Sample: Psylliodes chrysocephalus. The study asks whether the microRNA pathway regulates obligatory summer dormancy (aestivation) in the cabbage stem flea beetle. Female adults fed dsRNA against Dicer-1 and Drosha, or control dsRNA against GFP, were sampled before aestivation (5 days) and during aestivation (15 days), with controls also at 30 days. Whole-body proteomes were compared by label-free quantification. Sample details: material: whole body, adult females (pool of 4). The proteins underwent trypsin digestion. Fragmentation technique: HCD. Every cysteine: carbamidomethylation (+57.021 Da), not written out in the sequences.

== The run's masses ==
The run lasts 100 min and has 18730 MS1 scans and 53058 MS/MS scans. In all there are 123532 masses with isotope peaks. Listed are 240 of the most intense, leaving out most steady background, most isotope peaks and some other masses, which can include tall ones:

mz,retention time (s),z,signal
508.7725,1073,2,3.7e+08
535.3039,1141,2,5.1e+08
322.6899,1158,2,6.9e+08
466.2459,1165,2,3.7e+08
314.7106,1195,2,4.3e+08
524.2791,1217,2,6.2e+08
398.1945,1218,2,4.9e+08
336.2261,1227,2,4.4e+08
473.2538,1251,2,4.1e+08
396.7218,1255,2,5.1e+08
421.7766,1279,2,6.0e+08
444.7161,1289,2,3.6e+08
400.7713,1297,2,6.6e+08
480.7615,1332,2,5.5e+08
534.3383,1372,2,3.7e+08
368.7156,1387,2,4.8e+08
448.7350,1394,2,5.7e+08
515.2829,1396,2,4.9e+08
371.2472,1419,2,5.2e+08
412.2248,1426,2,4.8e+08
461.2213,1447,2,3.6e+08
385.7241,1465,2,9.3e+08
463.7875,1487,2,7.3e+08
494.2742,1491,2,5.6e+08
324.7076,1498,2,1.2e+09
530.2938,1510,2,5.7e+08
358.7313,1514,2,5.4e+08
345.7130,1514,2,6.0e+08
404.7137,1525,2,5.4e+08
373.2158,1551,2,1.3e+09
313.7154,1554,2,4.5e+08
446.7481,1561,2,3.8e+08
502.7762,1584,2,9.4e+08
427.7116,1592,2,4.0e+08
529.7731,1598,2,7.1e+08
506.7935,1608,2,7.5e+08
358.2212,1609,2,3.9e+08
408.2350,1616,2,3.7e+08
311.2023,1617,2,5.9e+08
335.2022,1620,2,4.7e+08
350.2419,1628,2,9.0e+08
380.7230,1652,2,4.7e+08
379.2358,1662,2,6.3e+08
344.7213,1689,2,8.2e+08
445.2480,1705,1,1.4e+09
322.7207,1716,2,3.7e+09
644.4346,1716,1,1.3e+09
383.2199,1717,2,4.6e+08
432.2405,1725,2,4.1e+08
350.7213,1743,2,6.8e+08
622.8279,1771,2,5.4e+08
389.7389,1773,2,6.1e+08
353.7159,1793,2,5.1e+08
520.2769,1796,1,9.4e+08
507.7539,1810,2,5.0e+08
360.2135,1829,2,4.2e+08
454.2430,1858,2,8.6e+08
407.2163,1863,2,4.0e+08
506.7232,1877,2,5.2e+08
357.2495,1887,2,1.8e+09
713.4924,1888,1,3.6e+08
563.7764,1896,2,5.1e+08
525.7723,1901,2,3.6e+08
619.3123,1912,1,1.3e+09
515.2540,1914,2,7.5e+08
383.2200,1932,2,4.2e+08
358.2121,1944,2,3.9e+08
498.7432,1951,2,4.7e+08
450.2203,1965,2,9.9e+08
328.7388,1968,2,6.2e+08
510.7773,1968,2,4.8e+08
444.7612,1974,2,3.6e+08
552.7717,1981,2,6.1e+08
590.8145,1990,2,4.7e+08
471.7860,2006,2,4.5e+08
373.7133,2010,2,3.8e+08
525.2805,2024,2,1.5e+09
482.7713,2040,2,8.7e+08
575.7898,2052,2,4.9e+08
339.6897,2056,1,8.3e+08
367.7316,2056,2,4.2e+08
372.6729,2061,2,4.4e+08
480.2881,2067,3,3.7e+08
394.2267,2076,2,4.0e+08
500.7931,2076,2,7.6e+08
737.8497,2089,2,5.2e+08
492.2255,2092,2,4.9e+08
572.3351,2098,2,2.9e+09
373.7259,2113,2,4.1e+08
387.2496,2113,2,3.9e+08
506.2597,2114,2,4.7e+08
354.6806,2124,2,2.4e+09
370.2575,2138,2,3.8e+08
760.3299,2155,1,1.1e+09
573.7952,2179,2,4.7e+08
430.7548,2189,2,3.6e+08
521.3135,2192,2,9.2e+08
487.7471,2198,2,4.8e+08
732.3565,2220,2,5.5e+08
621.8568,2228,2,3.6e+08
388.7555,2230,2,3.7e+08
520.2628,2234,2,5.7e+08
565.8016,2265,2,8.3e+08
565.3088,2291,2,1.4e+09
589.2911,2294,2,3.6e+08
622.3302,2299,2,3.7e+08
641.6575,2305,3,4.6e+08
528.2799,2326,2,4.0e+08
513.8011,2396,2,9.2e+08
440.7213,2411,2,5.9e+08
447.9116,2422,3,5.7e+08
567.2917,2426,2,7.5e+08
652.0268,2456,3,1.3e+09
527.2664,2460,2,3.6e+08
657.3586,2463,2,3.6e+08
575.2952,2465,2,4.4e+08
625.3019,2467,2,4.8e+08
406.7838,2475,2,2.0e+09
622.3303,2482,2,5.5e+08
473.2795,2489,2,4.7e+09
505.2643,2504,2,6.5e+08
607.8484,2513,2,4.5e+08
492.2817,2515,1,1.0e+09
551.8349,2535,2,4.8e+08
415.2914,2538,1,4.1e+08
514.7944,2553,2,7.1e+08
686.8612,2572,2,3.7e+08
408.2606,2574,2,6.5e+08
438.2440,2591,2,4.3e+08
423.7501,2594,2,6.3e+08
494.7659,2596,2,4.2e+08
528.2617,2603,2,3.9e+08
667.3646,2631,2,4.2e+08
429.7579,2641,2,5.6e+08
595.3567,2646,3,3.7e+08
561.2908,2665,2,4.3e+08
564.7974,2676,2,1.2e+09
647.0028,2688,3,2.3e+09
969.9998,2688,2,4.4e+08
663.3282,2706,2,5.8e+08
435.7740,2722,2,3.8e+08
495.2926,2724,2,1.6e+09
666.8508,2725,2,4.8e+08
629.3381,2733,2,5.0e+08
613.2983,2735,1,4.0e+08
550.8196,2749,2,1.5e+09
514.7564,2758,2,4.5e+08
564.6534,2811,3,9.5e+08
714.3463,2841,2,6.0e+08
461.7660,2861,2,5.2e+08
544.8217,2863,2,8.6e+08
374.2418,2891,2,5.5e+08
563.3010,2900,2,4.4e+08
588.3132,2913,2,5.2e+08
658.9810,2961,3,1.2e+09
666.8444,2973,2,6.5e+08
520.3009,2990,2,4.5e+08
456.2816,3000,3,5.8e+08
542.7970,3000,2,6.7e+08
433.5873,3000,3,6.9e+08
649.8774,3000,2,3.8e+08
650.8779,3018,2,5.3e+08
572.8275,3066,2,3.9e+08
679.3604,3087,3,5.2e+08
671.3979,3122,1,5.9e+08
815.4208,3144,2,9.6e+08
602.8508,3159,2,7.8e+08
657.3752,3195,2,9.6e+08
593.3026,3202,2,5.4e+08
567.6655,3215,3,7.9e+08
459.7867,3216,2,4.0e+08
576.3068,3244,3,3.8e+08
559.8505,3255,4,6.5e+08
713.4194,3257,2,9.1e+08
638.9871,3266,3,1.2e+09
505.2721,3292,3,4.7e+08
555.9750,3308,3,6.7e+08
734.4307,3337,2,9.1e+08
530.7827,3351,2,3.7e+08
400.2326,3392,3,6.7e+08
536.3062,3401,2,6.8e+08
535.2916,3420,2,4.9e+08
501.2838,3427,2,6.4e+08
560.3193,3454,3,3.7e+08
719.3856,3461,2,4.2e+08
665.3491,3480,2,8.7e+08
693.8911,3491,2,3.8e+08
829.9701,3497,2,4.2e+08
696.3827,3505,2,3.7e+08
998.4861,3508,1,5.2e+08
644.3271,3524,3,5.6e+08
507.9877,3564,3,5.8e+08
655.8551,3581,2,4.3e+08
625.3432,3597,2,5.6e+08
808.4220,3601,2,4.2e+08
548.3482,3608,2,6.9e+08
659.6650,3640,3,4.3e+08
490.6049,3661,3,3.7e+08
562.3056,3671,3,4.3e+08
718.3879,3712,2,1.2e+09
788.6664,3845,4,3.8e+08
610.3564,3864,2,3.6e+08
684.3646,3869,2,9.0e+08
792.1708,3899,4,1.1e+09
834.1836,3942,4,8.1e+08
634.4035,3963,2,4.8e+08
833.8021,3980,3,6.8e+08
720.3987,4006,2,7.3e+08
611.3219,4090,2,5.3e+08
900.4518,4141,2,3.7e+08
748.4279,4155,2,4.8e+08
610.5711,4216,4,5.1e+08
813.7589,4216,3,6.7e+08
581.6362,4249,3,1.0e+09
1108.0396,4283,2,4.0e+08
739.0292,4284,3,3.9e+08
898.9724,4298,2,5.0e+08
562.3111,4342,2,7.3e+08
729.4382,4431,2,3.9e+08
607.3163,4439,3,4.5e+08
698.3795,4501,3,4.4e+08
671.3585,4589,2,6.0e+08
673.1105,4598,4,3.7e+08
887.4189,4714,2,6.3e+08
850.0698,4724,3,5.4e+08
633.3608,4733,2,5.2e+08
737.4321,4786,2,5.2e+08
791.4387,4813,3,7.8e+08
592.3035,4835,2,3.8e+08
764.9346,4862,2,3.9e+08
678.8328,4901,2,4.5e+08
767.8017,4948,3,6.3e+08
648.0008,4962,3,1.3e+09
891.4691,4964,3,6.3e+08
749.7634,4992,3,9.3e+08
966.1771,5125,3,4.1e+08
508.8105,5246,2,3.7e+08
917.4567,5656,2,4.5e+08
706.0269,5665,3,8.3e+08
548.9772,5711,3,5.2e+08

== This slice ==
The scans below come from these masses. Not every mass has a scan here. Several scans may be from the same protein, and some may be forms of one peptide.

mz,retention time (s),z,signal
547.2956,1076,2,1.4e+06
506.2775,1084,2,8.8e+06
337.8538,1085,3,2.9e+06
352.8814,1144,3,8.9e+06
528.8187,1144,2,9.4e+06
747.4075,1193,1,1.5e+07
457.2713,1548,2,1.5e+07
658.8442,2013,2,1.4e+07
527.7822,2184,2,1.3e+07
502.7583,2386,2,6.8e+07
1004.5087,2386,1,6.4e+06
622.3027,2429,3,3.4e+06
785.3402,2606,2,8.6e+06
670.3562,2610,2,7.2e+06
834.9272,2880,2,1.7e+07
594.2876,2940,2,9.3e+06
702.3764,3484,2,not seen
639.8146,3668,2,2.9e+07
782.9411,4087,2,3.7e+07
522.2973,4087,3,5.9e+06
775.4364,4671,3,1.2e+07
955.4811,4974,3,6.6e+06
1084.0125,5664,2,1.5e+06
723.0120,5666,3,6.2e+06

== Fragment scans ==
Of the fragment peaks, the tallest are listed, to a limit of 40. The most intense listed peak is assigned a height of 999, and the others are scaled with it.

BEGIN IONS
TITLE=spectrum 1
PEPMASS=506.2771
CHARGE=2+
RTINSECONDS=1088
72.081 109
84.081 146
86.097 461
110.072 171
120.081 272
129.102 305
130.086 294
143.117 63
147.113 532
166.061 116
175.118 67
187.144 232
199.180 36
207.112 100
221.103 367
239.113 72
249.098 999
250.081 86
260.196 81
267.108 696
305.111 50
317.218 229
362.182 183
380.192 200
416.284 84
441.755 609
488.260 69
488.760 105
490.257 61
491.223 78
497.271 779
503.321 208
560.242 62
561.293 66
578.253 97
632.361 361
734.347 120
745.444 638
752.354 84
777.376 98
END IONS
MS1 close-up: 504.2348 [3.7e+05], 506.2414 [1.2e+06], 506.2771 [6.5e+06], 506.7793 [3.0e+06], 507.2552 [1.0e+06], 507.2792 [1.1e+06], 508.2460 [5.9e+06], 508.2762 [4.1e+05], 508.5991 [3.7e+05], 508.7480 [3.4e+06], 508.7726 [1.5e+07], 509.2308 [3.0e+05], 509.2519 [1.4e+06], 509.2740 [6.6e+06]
ID: EHLESVGIK, 0.99
From: Glucose-methanol-choline oxidoreductase N-terminal domain-containing protein (PSYICH_LOCUS9199, A0A9P0CQW4)
Matched peaks: 72.08 imm. V, 84.08 imm. K-17, 86.10 imm. L/I, 110.07 imm. H, 129.10 y1-18, 130.09 y1-17, 147.11 y1, 239.11 a2, 249.10 b2-18, 260.20 y2, 267.11 b2, 317.22 y3, 362.18 b3-18, 380.19 b3, 416.28 y4, 441.76 y8(2+), 491.22 b4-18, 497.27 precursor-18(2+), 503.32 y5, 578.25 b5-18, 632.36 y6, 734.35 b7-18, 745.44 y7, 752.35 b7

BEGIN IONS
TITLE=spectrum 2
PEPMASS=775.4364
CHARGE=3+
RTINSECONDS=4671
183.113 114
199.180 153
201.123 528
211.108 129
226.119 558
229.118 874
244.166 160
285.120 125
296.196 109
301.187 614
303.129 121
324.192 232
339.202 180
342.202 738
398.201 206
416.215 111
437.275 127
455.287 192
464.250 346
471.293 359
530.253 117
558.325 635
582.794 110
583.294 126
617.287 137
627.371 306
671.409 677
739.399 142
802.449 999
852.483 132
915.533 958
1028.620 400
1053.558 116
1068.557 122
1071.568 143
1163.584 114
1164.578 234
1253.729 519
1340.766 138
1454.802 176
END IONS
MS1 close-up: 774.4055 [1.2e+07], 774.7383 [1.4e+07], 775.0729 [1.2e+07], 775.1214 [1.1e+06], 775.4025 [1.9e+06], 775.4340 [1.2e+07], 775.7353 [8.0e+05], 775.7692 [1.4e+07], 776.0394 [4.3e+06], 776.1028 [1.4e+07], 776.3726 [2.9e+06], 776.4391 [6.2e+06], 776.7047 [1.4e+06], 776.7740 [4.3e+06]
ID: EVIISGGTINSPQILMLSGIGPK, 0.99
From: Glucose-methanol-choline oxidoreductase N-terminal domain-containing protein (PSYICH_LOCUS9199, A0A9P0CQW4)
Matched peaks: 201.12 a2, 211.11 b2-18, 226.12 internal PQ, 229.12 b2, 244.17 y2, 301.19 y3, 303.13 internal SGGT, 324.19 b3-18, 339.20 internal PQI, 342.20 b3, 416.22 internal TINS, 437.28 b4-18, 455.29 b4, 471.29 y5, 558.33 y6, 627.37 y12(2+), 671.41 y7, 739.40 b8-18, 802.45 y8, 852.48 b9-18, 915.53 y9, 1028.62 y10, 1053.56 b11-18, 1071.57 b11, 1253.73 y12, 1340.77 y13, 1454.80 y14

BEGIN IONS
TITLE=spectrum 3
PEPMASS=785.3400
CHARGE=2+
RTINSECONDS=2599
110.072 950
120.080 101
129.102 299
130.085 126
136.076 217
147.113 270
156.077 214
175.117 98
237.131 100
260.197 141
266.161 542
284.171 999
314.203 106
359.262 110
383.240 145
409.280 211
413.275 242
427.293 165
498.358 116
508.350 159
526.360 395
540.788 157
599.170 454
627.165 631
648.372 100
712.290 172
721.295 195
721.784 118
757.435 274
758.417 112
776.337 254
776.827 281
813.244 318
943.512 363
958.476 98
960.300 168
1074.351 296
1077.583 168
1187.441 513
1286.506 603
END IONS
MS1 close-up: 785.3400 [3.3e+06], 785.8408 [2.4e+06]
ID: no confident match

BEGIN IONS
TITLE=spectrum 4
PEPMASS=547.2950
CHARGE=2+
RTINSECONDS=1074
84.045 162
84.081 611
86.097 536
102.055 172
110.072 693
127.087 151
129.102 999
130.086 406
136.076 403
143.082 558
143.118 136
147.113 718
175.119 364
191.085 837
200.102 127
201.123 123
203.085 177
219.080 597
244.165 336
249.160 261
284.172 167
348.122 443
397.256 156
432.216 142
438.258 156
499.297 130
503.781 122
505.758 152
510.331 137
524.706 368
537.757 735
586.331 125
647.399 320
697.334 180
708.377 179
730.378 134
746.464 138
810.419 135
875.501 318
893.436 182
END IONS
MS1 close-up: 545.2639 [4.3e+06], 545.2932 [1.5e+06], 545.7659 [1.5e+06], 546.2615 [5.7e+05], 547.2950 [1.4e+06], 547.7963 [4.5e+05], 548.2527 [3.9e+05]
ID: SMEVHIIHK, 0.99
From: Riboflavin kinase (PSYICH_LOCUS2829, A0A9P0CFX1)
Matched peaks: 84.05 imm. E-18, 84.08 imm. K-17, 86.10 imm. L/I, 102.06 imm. E, 110.07 imm. H, 129.10 y1-18, 130.09 y1-17, 147.11 y1, 191.09 a2, 219.08 b2, 284.17 y2, 348.12 b3, 397.26 y3, 438.26 y7(2+), 503.78 y8(2+), 647.40 y5, 697.33 b6, 746.46 y6, 810.42 b7, 875.50 y7

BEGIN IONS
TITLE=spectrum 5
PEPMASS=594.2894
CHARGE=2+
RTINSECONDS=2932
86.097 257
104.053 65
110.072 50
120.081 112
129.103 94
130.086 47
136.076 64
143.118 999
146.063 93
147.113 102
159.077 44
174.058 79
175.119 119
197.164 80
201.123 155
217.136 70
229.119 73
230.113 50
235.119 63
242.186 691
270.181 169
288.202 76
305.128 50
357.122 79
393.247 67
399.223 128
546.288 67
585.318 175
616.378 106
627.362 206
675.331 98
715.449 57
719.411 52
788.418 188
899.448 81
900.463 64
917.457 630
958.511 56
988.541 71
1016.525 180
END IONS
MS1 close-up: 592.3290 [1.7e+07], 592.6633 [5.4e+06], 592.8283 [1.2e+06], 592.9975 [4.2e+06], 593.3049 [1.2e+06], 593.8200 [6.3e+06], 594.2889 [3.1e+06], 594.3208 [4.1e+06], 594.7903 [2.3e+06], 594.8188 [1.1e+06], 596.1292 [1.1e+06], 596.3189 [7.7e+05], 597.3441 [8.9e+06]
ID: [Acetyl]-MNCLPHFVK, 0.99
From: Riboflavin kinase (PSYICH_LOCUS2829, A0A9P0CFX1)
Matched peaks: 86.10 imm. L/I, 104.05 imm. M, 110.07 imm. H, 120.08 imm. F, 129.10 y1-18, 130.09 y1-17, 146.06 a1, 147.11 y1, 174.06 b1, 393.25 y3, 627.36 y5

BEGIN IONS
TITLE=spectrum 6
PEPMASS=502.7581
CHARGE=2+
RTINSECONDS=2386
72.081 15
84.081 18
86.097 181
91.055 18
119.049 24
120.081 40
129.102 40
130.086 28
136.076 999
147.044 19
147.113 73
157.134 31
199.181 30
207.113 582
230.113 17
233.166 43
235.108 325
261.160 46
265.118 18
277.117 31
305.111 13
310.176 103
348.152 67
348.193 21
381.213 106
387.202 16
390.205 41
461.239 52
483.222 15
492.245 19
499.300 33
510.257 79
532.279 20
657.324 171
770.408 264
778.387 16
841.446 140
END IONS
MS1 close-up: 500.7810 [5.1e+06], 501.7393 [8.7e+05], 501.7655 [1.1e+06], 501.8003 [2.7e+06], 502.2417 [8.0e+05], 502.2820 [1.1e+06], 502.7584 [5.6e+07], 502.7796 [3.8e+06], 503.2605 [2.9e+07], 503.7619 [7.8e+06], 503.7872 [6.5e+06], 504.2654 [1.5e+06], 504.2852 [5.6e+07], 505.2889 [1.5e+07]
ID: YALFEAYK, 0.99
From: Glucose-methanol-choline oxidoreductase N-terminal domain-containing protein (PSYICH_LOCUS9199, A0A9P0CQW4)
Matched peaks: 84.08 imm. K-17, 86.10 imm. L/I, 120.08 imm. F, 129.10 y1-18, 130.09 y1-17, 136.08 imm. Y, 147.11 y1, 207.11 a2, 233.17 internal LF-28, 235.11 b2, 261.16 internal LF, 277.12 internal FE, 310.18 y2, 348.19 b3, 381.21 y3, 390.21 internal LFE, 461.24 internal ALFE, 492.25 y4-18, 510.26 y4, 657.32 y5, 770.41 y6, 841.45 y7

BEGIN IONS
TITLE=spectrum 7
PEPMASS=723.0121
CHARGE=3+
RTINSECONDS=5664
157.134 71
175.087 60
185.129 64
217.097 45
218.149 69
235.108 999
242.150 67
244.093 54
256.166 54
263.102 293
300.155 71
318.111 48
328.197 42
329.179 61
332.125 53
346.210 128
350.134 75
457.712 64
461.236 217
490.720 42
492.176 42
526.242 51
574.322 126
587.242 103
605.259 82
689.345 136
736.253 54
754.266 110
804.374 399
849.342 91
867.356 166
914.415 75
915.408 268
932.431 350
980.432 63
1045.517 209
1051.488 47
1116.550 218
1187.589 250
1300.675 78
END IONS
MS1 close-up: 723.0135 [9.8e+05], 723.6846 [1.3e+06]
ID: DFSSMDALIAAIQDDIDQAK, 0.99
From: Riboflavin kinase (PSYICH_LOCUS2829, A0A9P0CFX1)
Matched peaks: 157.13 internal AL-28, 185.13 internal AL, 218.15 y2, 235.11 a2, 242.15 internal IQ, 244.09 internal QD, 256.17 internal IAA, 263.10 b2, 300.16 internal DAL, 318.11 internal MDA, 328.20 y3-18, 329.18 y3-17, 332.13 b3-18, 346.21 y3, 350.13 b3, 457.71 y8-18(2+), 461.24 y4, 574.32 y5, 689.35 y6, 736.25 b7-18, 754.27 b7, 804.37 y7, 849.34 b8-18, 867.36 b8, 914.42 y8-18, 915.41 y8-17, 932.43 y8, 980.43 b9, 1045.52 y9, 1116.55 y10, 1187.59 y11, 1300.68 y12

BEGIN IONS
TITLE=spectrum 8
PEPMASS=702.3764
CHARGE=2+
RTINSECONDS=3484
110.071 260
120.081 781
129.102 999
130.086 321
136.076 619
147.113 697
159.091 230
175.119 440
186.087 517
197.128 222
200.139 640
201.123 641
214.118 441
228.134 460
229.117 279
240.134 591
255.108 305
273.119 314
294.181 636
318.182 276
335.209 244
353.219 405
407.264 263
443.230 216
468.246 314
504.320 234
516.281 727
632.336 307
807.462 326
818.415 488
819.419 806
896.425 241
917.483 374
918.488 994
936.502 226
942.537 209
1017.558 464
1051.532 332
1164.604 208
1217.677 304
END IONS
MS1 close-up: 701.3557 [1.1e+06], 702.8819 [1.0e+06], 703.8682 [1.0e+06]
ID: [Gln->pyro-Glu]-QKLDEAESIIFK, 0.99
From: Riboflavin kinase (PSYICH_LOCUS2829, A0A9P0CFX1)
Matched peaks: 120.08 imm. F, 129.10 y1-18, 130.09 y1-17, 147.11 y1, 240.13 b2, 294.18 y2, 335.21 b3-18, 353.22 b3, 407.26 y3, 468.25 b4, 807.46 y7, 918.49 y8-18, 936.50 y8, 1051.53 y9, 1164.60 y10

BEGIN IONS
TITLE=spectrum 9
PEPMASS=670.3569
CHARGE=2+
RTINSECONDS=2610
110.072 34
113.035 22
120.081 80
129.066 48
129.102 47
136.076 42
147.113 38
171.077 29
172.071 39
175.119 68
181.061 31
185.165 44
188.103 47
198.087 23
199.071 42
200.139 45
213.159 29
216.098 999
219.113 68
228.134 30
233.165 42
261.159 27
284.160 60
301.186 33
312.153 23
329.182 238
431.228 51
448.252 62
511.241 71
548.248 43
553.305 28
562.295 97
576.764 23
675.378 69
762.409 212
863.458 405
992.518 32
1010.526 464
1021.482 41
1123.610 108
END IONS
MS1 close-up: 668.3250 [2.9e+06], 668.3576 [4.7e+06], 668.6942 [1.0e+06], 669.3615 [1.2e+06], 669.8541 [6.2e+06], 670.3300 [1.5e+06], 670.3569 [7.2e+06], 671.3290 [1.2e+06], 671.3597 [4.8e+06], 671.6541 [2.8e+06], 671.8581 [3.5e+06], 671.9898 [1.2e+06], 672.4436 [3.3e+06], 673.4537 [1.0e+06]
ID: TNIFTSLNSSVR selected as M+1, 0.99
From: Glucose-methanol-choline oxidoreductase N-terminal domain-containing protein (PSYICH_LOCUS9199, A0A9P0CQW4)
Matched peaks: 120.08 imm. F, 175.12 y1, 188.10 a2, 198.09 b2-18, 199.07 b2-17, 200.14 internal NI-28, 216.10 b2, 228.13 internal NI, 233.17 internal IF-28, 261.16 internal IF, 301.19 a3, 312.15 b3-17, 329.18 b3, 431.23 y4-17, 448.25 y4, 553.31 y10-18(2+), 562.30 y5, 675.38 y6, 762.41 y7, 863.46 y8, 992.52 y9-18, 1010.53 y9, 1123.61 y10

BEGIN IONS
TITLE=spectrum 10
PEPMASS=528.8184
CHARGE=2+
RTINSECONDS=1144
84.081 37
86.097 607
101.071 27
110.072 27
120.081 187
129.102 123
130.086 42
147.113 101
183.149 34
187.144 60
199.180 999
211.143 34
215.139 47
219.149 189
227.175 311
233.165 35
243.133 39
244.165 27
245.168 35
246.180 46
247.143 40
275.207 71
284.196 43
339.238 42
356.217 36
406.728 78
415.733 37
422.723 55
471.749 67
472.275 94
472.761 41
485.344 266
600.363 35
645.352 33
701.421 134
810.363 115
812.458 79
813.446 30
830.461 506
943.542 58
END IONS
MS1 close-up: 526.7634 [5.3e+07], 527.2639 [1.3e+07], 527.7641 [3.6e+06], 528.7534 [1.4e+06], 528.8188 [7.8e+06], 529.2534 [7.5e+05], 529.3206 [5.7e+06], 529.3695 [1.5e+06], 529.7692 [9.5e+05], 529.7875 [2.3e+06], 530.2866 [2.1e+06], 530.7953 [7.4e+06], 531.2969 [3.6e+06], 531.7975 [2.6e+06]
ID: LIETDPIKK, 0.99
From: Glucose-methanol-choline oxidoreductase N-terminal domain-containing protein (PSYICH_LOCUS9199, A0A9P0CQW4)
Matched peaks: 84.08 imm. K-17, 86.10 imm. L/I, 129.10 y1-18, 130.09 y1-17, 147.11 y1, 183.15 internal PI-28, 199.18 a2, 211.14 internal PI, 215.14 internal IE-28, 227.18 b2, 243.13 internal IE, 275.21 y2, 339.24 internal PIK, 356.22 b3, 406.73 y7-18(2+), 415.73 y7(2+), 472.28 y8(2+), 485.34 y4, 701.42 y6, 812.46 y7-18, 830.46 y7, 943.54 y8

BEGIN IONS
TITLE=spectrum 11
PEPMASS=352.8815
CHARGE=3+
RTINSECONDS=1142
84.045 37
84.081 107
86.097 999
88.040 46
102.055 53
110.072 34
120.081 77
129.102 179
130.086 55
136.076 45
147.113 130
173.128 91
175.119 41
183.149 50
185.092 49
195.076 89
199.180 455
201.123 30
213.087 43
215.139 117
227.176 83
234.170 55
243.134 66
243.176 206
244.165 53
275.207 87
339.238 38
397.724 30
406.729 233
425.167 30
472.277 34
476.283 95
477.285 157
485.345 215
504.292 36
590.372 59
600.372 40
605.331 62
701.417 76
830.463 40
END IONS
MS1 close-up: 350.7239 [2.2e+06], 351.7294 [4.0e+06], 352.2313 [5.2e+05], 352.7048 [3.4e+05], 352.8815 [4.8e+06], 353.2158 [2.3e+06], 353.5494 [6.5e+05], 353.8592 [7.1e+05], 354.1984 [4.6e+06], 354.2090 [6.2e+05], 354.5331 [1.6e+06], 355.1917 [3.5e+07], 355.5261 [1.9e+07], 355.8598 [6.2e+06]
Same neutral mass as scan 10, in a different charge state and at about the same time. Recurring here: scan 10's b2, y1, y2, y4, y6, y7 and y8(2+).
ID: LIETDPIKK, 0.99
From: Glucose-methanol-choline oxidoreductase N-terminal domain-containing protein (PSYICH_LOCUS9199, A0A9P0CQW4)
Matched peaks: 84.05 imm. E-18, 84.08 imm. K-17, 86.10 imm. L/I, 88.04 imm. D, 102.06 imm. E, 129.10 y1-18, 130.09 y1-17, 147.11 y1, 185.09 internal DP-28, 199.18 a2, 213.09 internal DP, 215.14 internal IE-28, 227.18 b2, 243.13 internal IE, 243.18 y4(2+), 275.21 y2, 339.24 internal PIK, 406.73 y7-18(2+), 472.28 y8(2+), 485.35 y4, 600.37 y5, 701.42 y6, 830.46 y7

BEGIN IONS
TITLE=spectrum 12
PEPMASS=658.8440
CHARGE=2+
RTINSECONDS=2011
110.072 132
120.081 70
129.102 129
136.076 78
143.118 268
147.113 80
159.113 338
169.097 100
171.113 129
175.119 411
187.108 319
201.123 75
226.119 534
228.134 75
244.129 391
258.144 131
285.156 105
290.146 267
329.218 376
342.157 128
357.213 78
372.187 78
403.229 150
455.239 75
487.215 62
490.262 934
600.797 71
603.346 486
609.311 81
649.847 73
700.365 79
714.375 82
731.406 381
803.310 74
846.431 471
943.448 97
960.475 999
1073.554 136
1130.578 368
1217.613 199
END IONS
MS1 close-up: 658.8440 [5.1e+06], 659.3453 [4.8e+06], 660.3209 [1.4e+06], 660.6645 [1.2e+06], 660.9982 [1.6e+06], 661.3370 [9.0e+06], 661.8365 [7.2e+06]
ID: VSGLNDQISIDR, 0.99
From: Glucose-methanol-choline oxidoreductase N-terminal domain-containing protein (PSYICH_LOCUS9199, A0A9P0CQW4)
Matched peaks: 143.12 internal GL-28, 159.11 a2, 169.10 b2-18, 171.11 internal GL, 175.12 y1, 187.11 b2, 201.12 internal IS, 226.12 b3-18, 228.13 internal LN, 244.13 b3, 258.14 internal SGL, 285.16 internal GLN, 290.15 y2, 329.22 a4, 357.21 b4, 372.19 internal SGLN, 403.23 y3, 490.26 y4, 600.80 y11-17(2+), 603.35 y5, 609.31 y11(2+), 714.38 y6-17, 731.41 y6, 846.43 y7, 943.45 y8-17, 960.48 y8, 1073.55 y9, 1130.58 y10, 1217.61 y11

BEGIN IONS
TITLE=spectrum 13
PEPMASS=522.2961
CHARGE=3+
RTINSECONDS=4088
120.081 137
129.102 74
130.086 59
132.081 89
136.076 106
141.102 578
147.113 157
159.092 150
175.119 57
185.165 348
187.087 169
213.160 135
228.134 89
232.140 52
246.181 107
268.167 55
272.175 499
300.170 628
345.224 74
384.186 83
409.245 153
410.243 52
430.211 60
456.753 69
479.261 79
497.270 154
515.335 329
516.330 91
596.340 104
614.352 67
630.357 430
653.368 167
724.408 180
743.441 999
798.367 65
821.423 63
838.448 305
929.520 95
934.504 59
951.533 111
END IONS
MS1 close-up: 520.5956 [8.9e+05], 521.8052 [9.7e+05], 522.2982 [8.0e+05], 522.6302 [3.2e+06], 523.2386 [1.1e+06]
ID: VLGGTSVLNAMLYVK, 0.99
From: Glucose-methanol-choline oxidoreductase N-terminal domain-containing protein (PSYICH_LOCUS9199, A0A9P0CQW4)
Matched peaks: 129.10 y1-18, 130.09 y1-17, 136.08 imm. Y, 147.11 y1, 185.17 a2, 213.16 b2, 228.13 internal LGG, 246.18 y2, 409.25 y3, 410.24 b5-18, 430.21 internal LNAM, 497.27 b6-18, 596.34 b7-18, 614.35 b7, 653.37 y5, 724.41 y6, 821.42 y7-17, 838.45 y7, 934.50 y8-17, 951.53 y8
Further peaks fit a co-eluting peptide: LWLDGIIGR [z=2] - 175.12 y1, 232.14 y2, 300.17 b2, 345.22 y3, 630.36 y6, 743.44 y7, 929.52 y8

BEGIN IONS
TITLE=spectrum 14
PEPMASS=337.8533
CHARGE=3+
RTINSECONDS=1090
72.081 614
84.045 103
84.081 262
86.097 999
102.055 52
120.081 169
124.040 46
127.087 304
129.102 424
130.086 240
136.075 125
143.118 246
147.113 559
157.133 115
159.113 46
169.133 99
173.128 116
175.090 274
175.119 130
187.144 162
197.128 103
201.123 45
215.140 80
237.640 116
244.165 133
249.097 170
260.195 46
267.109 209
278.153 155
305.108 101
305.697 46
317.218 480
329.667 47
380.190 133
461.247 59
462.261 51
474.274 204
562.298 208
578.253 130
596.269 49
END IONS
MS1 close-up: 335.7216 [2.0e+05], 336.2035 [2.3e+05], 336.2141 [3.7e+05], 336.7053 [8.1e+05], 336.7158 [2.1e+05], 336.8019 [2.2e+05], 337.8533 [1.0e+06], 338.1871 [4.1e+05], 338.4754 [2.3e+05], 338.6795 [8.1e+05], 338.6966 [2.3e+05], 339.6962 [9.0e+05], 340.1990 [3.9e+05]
Same neutral mass as scan 1, in a different charge state and at about the same time. Recurring here: scan 1's b2, b3, y1, y2 and y3.
ID: EHLESVGIK, 0.99
From: Glucose-methanol-choline oxidoreductase N-terminal domain-containing protein (PSYICH_LOCUS9199, A0A9P0CQW4)
Matched peaks: 72.08 imm. V, 84.05 imm. E-18, 84.08 imm. K-17, 86.10 imm. L/I, 102.06 a1, 129.10 y1-18, 130.09 y1-17, 147.11 y1, 159.11 y3(2+), 249.10 b2-18, 260.20 y2, 267.11 b2, 317.22 y3, 380.19 b3, 578.25 b5-18, 596.27 b5

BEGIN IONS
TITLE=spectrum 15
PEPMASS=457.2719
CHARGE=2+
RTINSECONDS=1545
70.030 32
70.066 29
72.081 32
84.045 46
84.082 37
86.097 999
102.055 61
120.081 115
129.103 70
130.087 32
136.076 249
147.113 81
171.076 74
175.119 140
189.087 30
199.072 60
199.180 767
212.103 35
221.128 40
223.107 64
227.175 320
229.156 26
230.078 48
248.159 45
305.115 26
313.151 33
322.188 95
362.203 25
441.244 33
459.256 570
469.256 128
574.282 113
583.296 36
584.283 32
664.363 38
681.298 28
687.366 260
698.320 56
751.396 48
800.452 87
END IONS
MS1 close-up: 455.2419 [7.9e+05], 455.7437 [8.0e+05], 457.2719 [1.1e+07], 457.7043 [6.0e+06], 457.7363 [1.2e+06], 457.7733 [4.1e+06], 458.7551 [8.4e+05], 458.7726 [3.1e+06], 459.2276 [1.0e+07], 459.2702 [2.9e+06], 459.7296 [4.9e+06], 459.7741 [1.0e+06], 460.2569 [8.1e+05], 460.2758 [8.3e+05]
ID: ILIDPNTK, 0.99
From: Glucose-methanol-choline oxidoreductase N-terminal domain-containing protein (PSYICH_LOCUS9199, A0A9P0CQW4)
Matched peaks: 70.07 imm. P, 84.08 imm. K-17, 86.10 imm. L/I, 129.10 y1-18, 130.09 y1-17, 147.11 y1, 199.18 a2, 212.10 internal PN, 221.13 y4-18(2+), 227.18 b2, 248.16 y2, 313.15 internal PNT, 362.20 y3, 441.24 y4-18, 459.26 y4, 574.28 y5, 687.37 y6, 800.45 y7

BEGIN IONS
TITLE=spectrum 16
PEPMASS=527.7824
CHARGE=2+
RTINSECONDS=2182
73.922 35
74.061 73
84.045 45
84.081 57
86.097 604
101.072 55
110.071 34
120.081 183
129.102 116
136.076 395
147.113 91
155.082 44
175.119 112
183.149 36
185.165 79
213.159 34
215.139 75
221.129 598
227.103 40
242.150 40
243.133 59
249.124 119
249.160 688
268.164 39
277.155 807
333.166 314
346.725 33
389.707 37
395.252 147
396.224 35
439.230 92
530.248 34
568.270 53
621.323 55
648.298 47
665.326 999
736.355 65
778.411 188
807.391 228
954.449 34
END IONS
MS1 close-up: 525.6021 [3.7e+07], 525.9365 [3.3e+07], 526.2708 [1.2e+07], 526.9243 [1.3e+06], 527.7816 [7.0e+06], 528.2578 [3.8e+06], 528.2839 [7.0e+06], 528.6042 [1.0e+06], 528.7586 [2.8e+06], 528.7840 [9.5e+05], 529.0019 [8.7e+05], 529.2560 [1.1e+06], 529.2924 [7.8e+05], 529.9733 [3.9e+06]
ID: YLIPEYTR, 0.99
From: Glucose-methanol-choline oxidoreductase N-terminal domain-containing protein (PSYICH_LOCUS9199, A0A9P0CQW4)
Matched peaks: 74.06 imm. T, 84.05 imm. E-18, 86.10 imm. L/I, 136.08 imm. Y, 175.12 y1, 227.10 internal PE, 249.16 a2, 277.16 b2, 333.17 y5(2+), 389.71 y6(2+), 439.23 y3, 568.27 y4, 648.30 y5-17, 665.33 y5, 778.41 y6

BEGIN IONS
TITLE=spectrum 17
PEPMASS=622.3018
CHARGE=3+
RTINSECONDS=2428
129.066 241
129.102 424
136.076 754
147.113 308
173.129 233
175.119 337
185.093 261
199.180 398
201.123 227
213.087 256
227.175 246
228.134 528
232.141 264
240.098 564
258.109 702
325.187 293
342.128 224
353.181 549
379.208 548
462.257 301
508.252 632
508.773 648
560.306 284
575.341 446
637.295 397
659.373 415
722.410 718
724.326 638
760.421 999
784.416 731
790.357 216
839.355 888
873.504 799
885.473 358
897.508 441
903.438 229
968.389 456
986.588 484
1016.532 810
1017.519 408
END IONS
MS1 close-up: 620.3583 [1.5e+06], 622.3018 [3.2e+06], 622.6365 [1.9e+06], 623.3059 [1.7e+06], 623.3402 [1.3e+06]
ID: KLENLEGLEDSEQ[Deamidated]FGR, 0.99
From: Glucose-methanol-choline oxidoreductase N-terminal domain-containing protein (PSYICH_LOCUS9199, A0A9P0CQW4)
Matched peaks: 175.12 y1, 232.14 y2, 379.21 y3, 508.25 y4, 637.30 y5, 724.33 y6, 784.42 b7, 839.36 y7, 897.51 b8, 968.39 y8

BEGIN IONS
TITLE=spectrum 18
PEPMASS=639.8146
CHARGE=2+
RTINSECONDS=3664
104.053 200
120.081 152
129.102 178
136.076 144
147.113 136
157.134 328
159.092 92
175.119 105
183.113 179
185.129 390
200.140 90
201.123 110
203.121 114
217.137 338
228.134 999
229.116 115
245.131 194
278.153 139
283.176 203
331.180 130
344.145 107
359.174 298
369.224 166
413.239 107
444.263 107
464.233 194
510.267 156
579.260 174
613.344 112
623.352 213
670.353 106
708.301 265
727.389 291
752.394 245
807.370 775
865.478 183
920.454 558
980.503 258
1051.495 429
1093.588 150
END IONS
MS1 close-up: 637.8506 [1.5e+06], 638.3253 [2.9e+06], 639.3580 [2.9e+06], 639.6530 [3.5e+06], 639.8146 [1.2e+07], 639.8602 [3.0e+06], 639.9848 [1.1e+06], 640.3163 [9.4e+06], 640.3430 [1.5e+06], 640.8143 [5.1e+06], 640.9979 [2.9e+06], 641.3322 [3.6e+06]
ID: AGVMIVEDWMK, 0.99
From: Glucose-methanol-choline oxidoreductase N-terminal domain-containing protein (PSYICH_LOCUS9199, A0A9P0CQW4)
Matched peaks: 104.05 imm. M, 129.10 y1-18, 147.11 y1, 159.09 imm. W, 200.14 a3, 217.14 internal MI-28, 228.13 b3, 245.13 internal MI, 278.15 y2, 331.18 a4, 344.15 internal VED, 359.17 b4, 464.23 y3, 579.26 y4, 708.30 y5, 807.37 y6, 920.45 y7, 1051.50 y8

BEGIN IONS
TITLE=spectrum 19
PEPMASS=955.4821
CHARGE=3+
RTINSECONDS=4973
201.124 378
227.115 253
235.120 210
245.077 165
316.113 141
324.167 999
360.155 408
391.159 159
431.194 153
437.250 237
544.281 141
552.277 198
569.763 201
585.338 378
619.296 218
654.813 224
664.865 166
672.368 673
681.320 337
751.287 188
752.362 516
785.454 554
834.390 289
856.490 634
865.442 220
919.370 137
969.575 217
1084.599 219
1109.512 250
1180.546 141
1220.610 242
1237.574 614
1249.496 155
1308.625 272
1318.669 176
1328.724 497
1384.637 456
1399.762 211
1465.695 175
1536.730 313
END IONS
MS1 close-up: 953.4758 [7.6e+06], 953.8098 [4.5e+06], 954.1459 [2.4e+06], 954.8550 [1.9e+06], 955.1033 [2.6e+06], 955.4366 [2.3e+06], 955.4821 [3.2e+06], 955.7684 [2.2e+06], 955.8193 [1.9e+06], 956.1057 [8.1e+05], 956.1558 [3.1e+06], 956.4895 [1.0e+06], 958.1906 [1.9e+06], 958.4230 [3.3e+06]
ID: DLPVGENLEDHFVAPFDIALSPEAIR, 0.90
From: Glucose-methanol-choline oxidoreductase N-terminal domain-containing protein (PSYICH_LOCUS9199, A0A9P0CQW4)
Matched peaks: 201.12 a2, 360.16 internal PFD, 431.19 internal APFD, 544.28 internal PFDIA, 585.34 y5, 664.87 y12(2+), 672.37 y6, 785.45 y7, 856.49 y8, 969.58 y9, 1084.60 y10, 1220.61 y22(2+), 1318.67 y24(2+), 1328.72 y12, 1399.76 y13, 1465.70 b13, 1536.73 b14

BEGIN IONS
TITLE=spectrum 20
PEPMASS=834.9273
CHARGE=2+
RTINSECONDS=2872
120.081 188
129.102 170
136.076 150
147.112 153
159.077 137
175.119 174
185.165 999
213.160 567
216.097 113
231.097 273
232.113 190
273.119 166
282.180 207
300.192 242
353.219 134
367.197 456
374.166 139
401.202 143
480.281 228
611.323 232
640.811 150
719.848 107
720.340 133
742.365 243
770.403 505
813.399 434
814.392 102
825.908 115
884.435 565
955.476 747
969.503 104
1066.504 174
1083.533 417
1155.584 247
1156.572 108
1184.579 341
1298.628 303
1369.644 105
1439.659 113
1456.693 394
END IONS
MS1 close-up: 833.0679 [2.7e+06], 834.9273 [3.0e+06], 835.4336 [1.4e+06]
ID: LVSANTQAAAMMIGYK, 0.99
From: Glucose-methanol-choline oxidoreductase N-terminal domain-containing protein (PSYICH_LOCUS9199, A0A9P0CQW4)
Matched peaks: 129.10 y1-18, 136.08 imm. Y, 147.11 y1, 159.08 internal SA, 185.17 a2, 213.16 b2, 216.10 internal NT, 273.12 internal SAN, 282.18 b3-18, 300.19 b3, 353.22 b4-18, 367.20 y3, 374.17 internal SANT, 480.28 y4, 611.32 y5, 640.81 y12-18(2+), 719.85 y14-18(2+), 720.34 y14-17(2+), 742.37 y6, 813.40 y7, 884.44 y8, 955.48 y9, 1066.50 y10-17, 1083.53 y10, 1184.58 y11, 1298.63 y12, 1439.66 y14-17, 1456.69 y14

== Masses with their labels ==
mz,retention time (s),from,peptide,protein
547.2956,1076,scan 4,SMEVHIIHK,Riboflavin kinase (A0A9P0CFX1)
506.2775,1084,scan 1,EHLESVGIK,Glucose-methanol-choline oxidoreductase N-terminal domain-containing protein (A0A9P0CQW4)
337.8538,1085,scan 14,EHLESVGIK,Glucose-methanol-choline oxidoreductase N-terminal domain-containing protein (A0A9P0CQW4)
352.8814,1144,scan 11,LIETDPIKK,Glucose-methanol-choline oxidoreductase N-terminal domain-containing protein (A0A9P0CQW4)
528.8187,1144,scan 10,LIETDPIKK,Glucose-methanol-choline oxidoreductase N-terminal domain-containing protein (A0A9P0CQW4)
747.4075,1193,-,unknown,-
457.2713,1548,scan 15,ILIDPNTK,Glucose-methanol-choline oxidoreductase N-terminal domain-containing protein (A0A9P0CQW4)
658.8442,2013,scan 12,VSGLNDQISIDR,Glucose-methanol-choline oxidoreductase N-terminal domain-containing protein (A0A9P0CQW4)
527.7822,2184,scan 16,YLIPEYTR,Glucose-methanol-choline oxidoreductase N-terminal domain-containing protein (A0A9P0CQW4)
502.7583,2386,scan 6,YALFEAYK,Glucose-methanol-choline oxidoreductase N-terminal domain-containing protein (A0A9P0CQW4)
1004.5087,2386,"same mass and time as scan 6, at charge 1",YALFEAYK,Glucose-methanol-choline oxidoreductase N-terminal domain-containing protein (A0A9P0CQW4)
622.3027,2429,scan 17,KLENLEGLEDSEQ[Deamidated]FGR,Glucose-methanol-choline oxidoreductase N-terminal domain-containing protein (A0A9P0CQW4)
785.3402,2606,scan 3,unknown,-
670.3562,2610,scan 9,TNIFTSLNSSVR selected as M+1,Glucose-methanol-choline oxidoreductase N-terminal domain-containing protein (A0A9P0CQW4)
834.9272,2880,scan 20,LVSANTQAAAMMIGYK,Glucose-methanol-choline oxidoreductase N-terminal domain-containing protein (A0A9P0CQW4)
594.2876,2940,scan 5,[Acetyl]-MNCLPHFVK,Riboflavin kinase (A0A9P0CFX1)
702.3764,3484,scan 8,[Gln->pyro-Glu]-QKLDEAESIIFK,Riboflavin kinase (A0A9P0CFX1)
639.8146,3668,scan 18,AGVMIVEDWMK,Glucose-methanol-choline oxidoreductase N-terminal domain-containing protein (A0A9P0CQW4)
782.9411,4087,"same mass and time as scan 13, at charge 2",VLGGTSVLNAMLYVK,Glucose-methanol-choline oxidoreductase N-terminal domain-containing protein (A0A9P0CQW4)
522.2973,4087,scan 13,VLGGTSVLNAMLYVK,Glucose-methanol-choline oxidoreductase N-terminal domain-containing protein (A0A9P0CQW4)
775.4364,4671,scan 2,EVIISGGTINSPQILMLSGIGPK,Glucose-methanol-choline oxidoreductase N-terminal domain-containing protein (A0A9P0CQW4)
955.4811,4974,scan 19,DLPVGENLEDHFVAPFDIALSPEAIR,Glucose-methanol-choline oxidoreductase N-terminal domain-containing protein (A0A9P0CQW4)
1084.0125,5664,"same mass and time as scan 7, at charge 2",DFSSMDALIAAIQDDIDQAK,Riboflavin kinase (A0A9P0CFX1)
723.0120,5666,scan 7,DFSSMDALIAAIQDDIDQAK,Riboflavin kinase (A0A9P0CFX1)

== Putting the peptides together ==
- Scans 1, 2, 6, 9, 10, 11, 12, 13, 14, 15, 16, 17, 18, 19 and 20: 13 peptides of Glucose-methanol-choline oxidoreductase N-terminal domain-containing protein (PSYICH_LOCUS9199, A0A9P0CQW4). These scans cover residues 138-152, 180-195, 212-219, 264-275, 277-284, 305-336, 340-365, 421-440, 504-512 and 589-615 of its 621 residues.
- Scans 4, 5, 7 and 8: 4 peptides of Riboflavin kinase (PSYICH_LOCUS2829, A0A9P0CFX1). These scans cover residues 2-10, 78-86 and 109-140 of its 147 residues.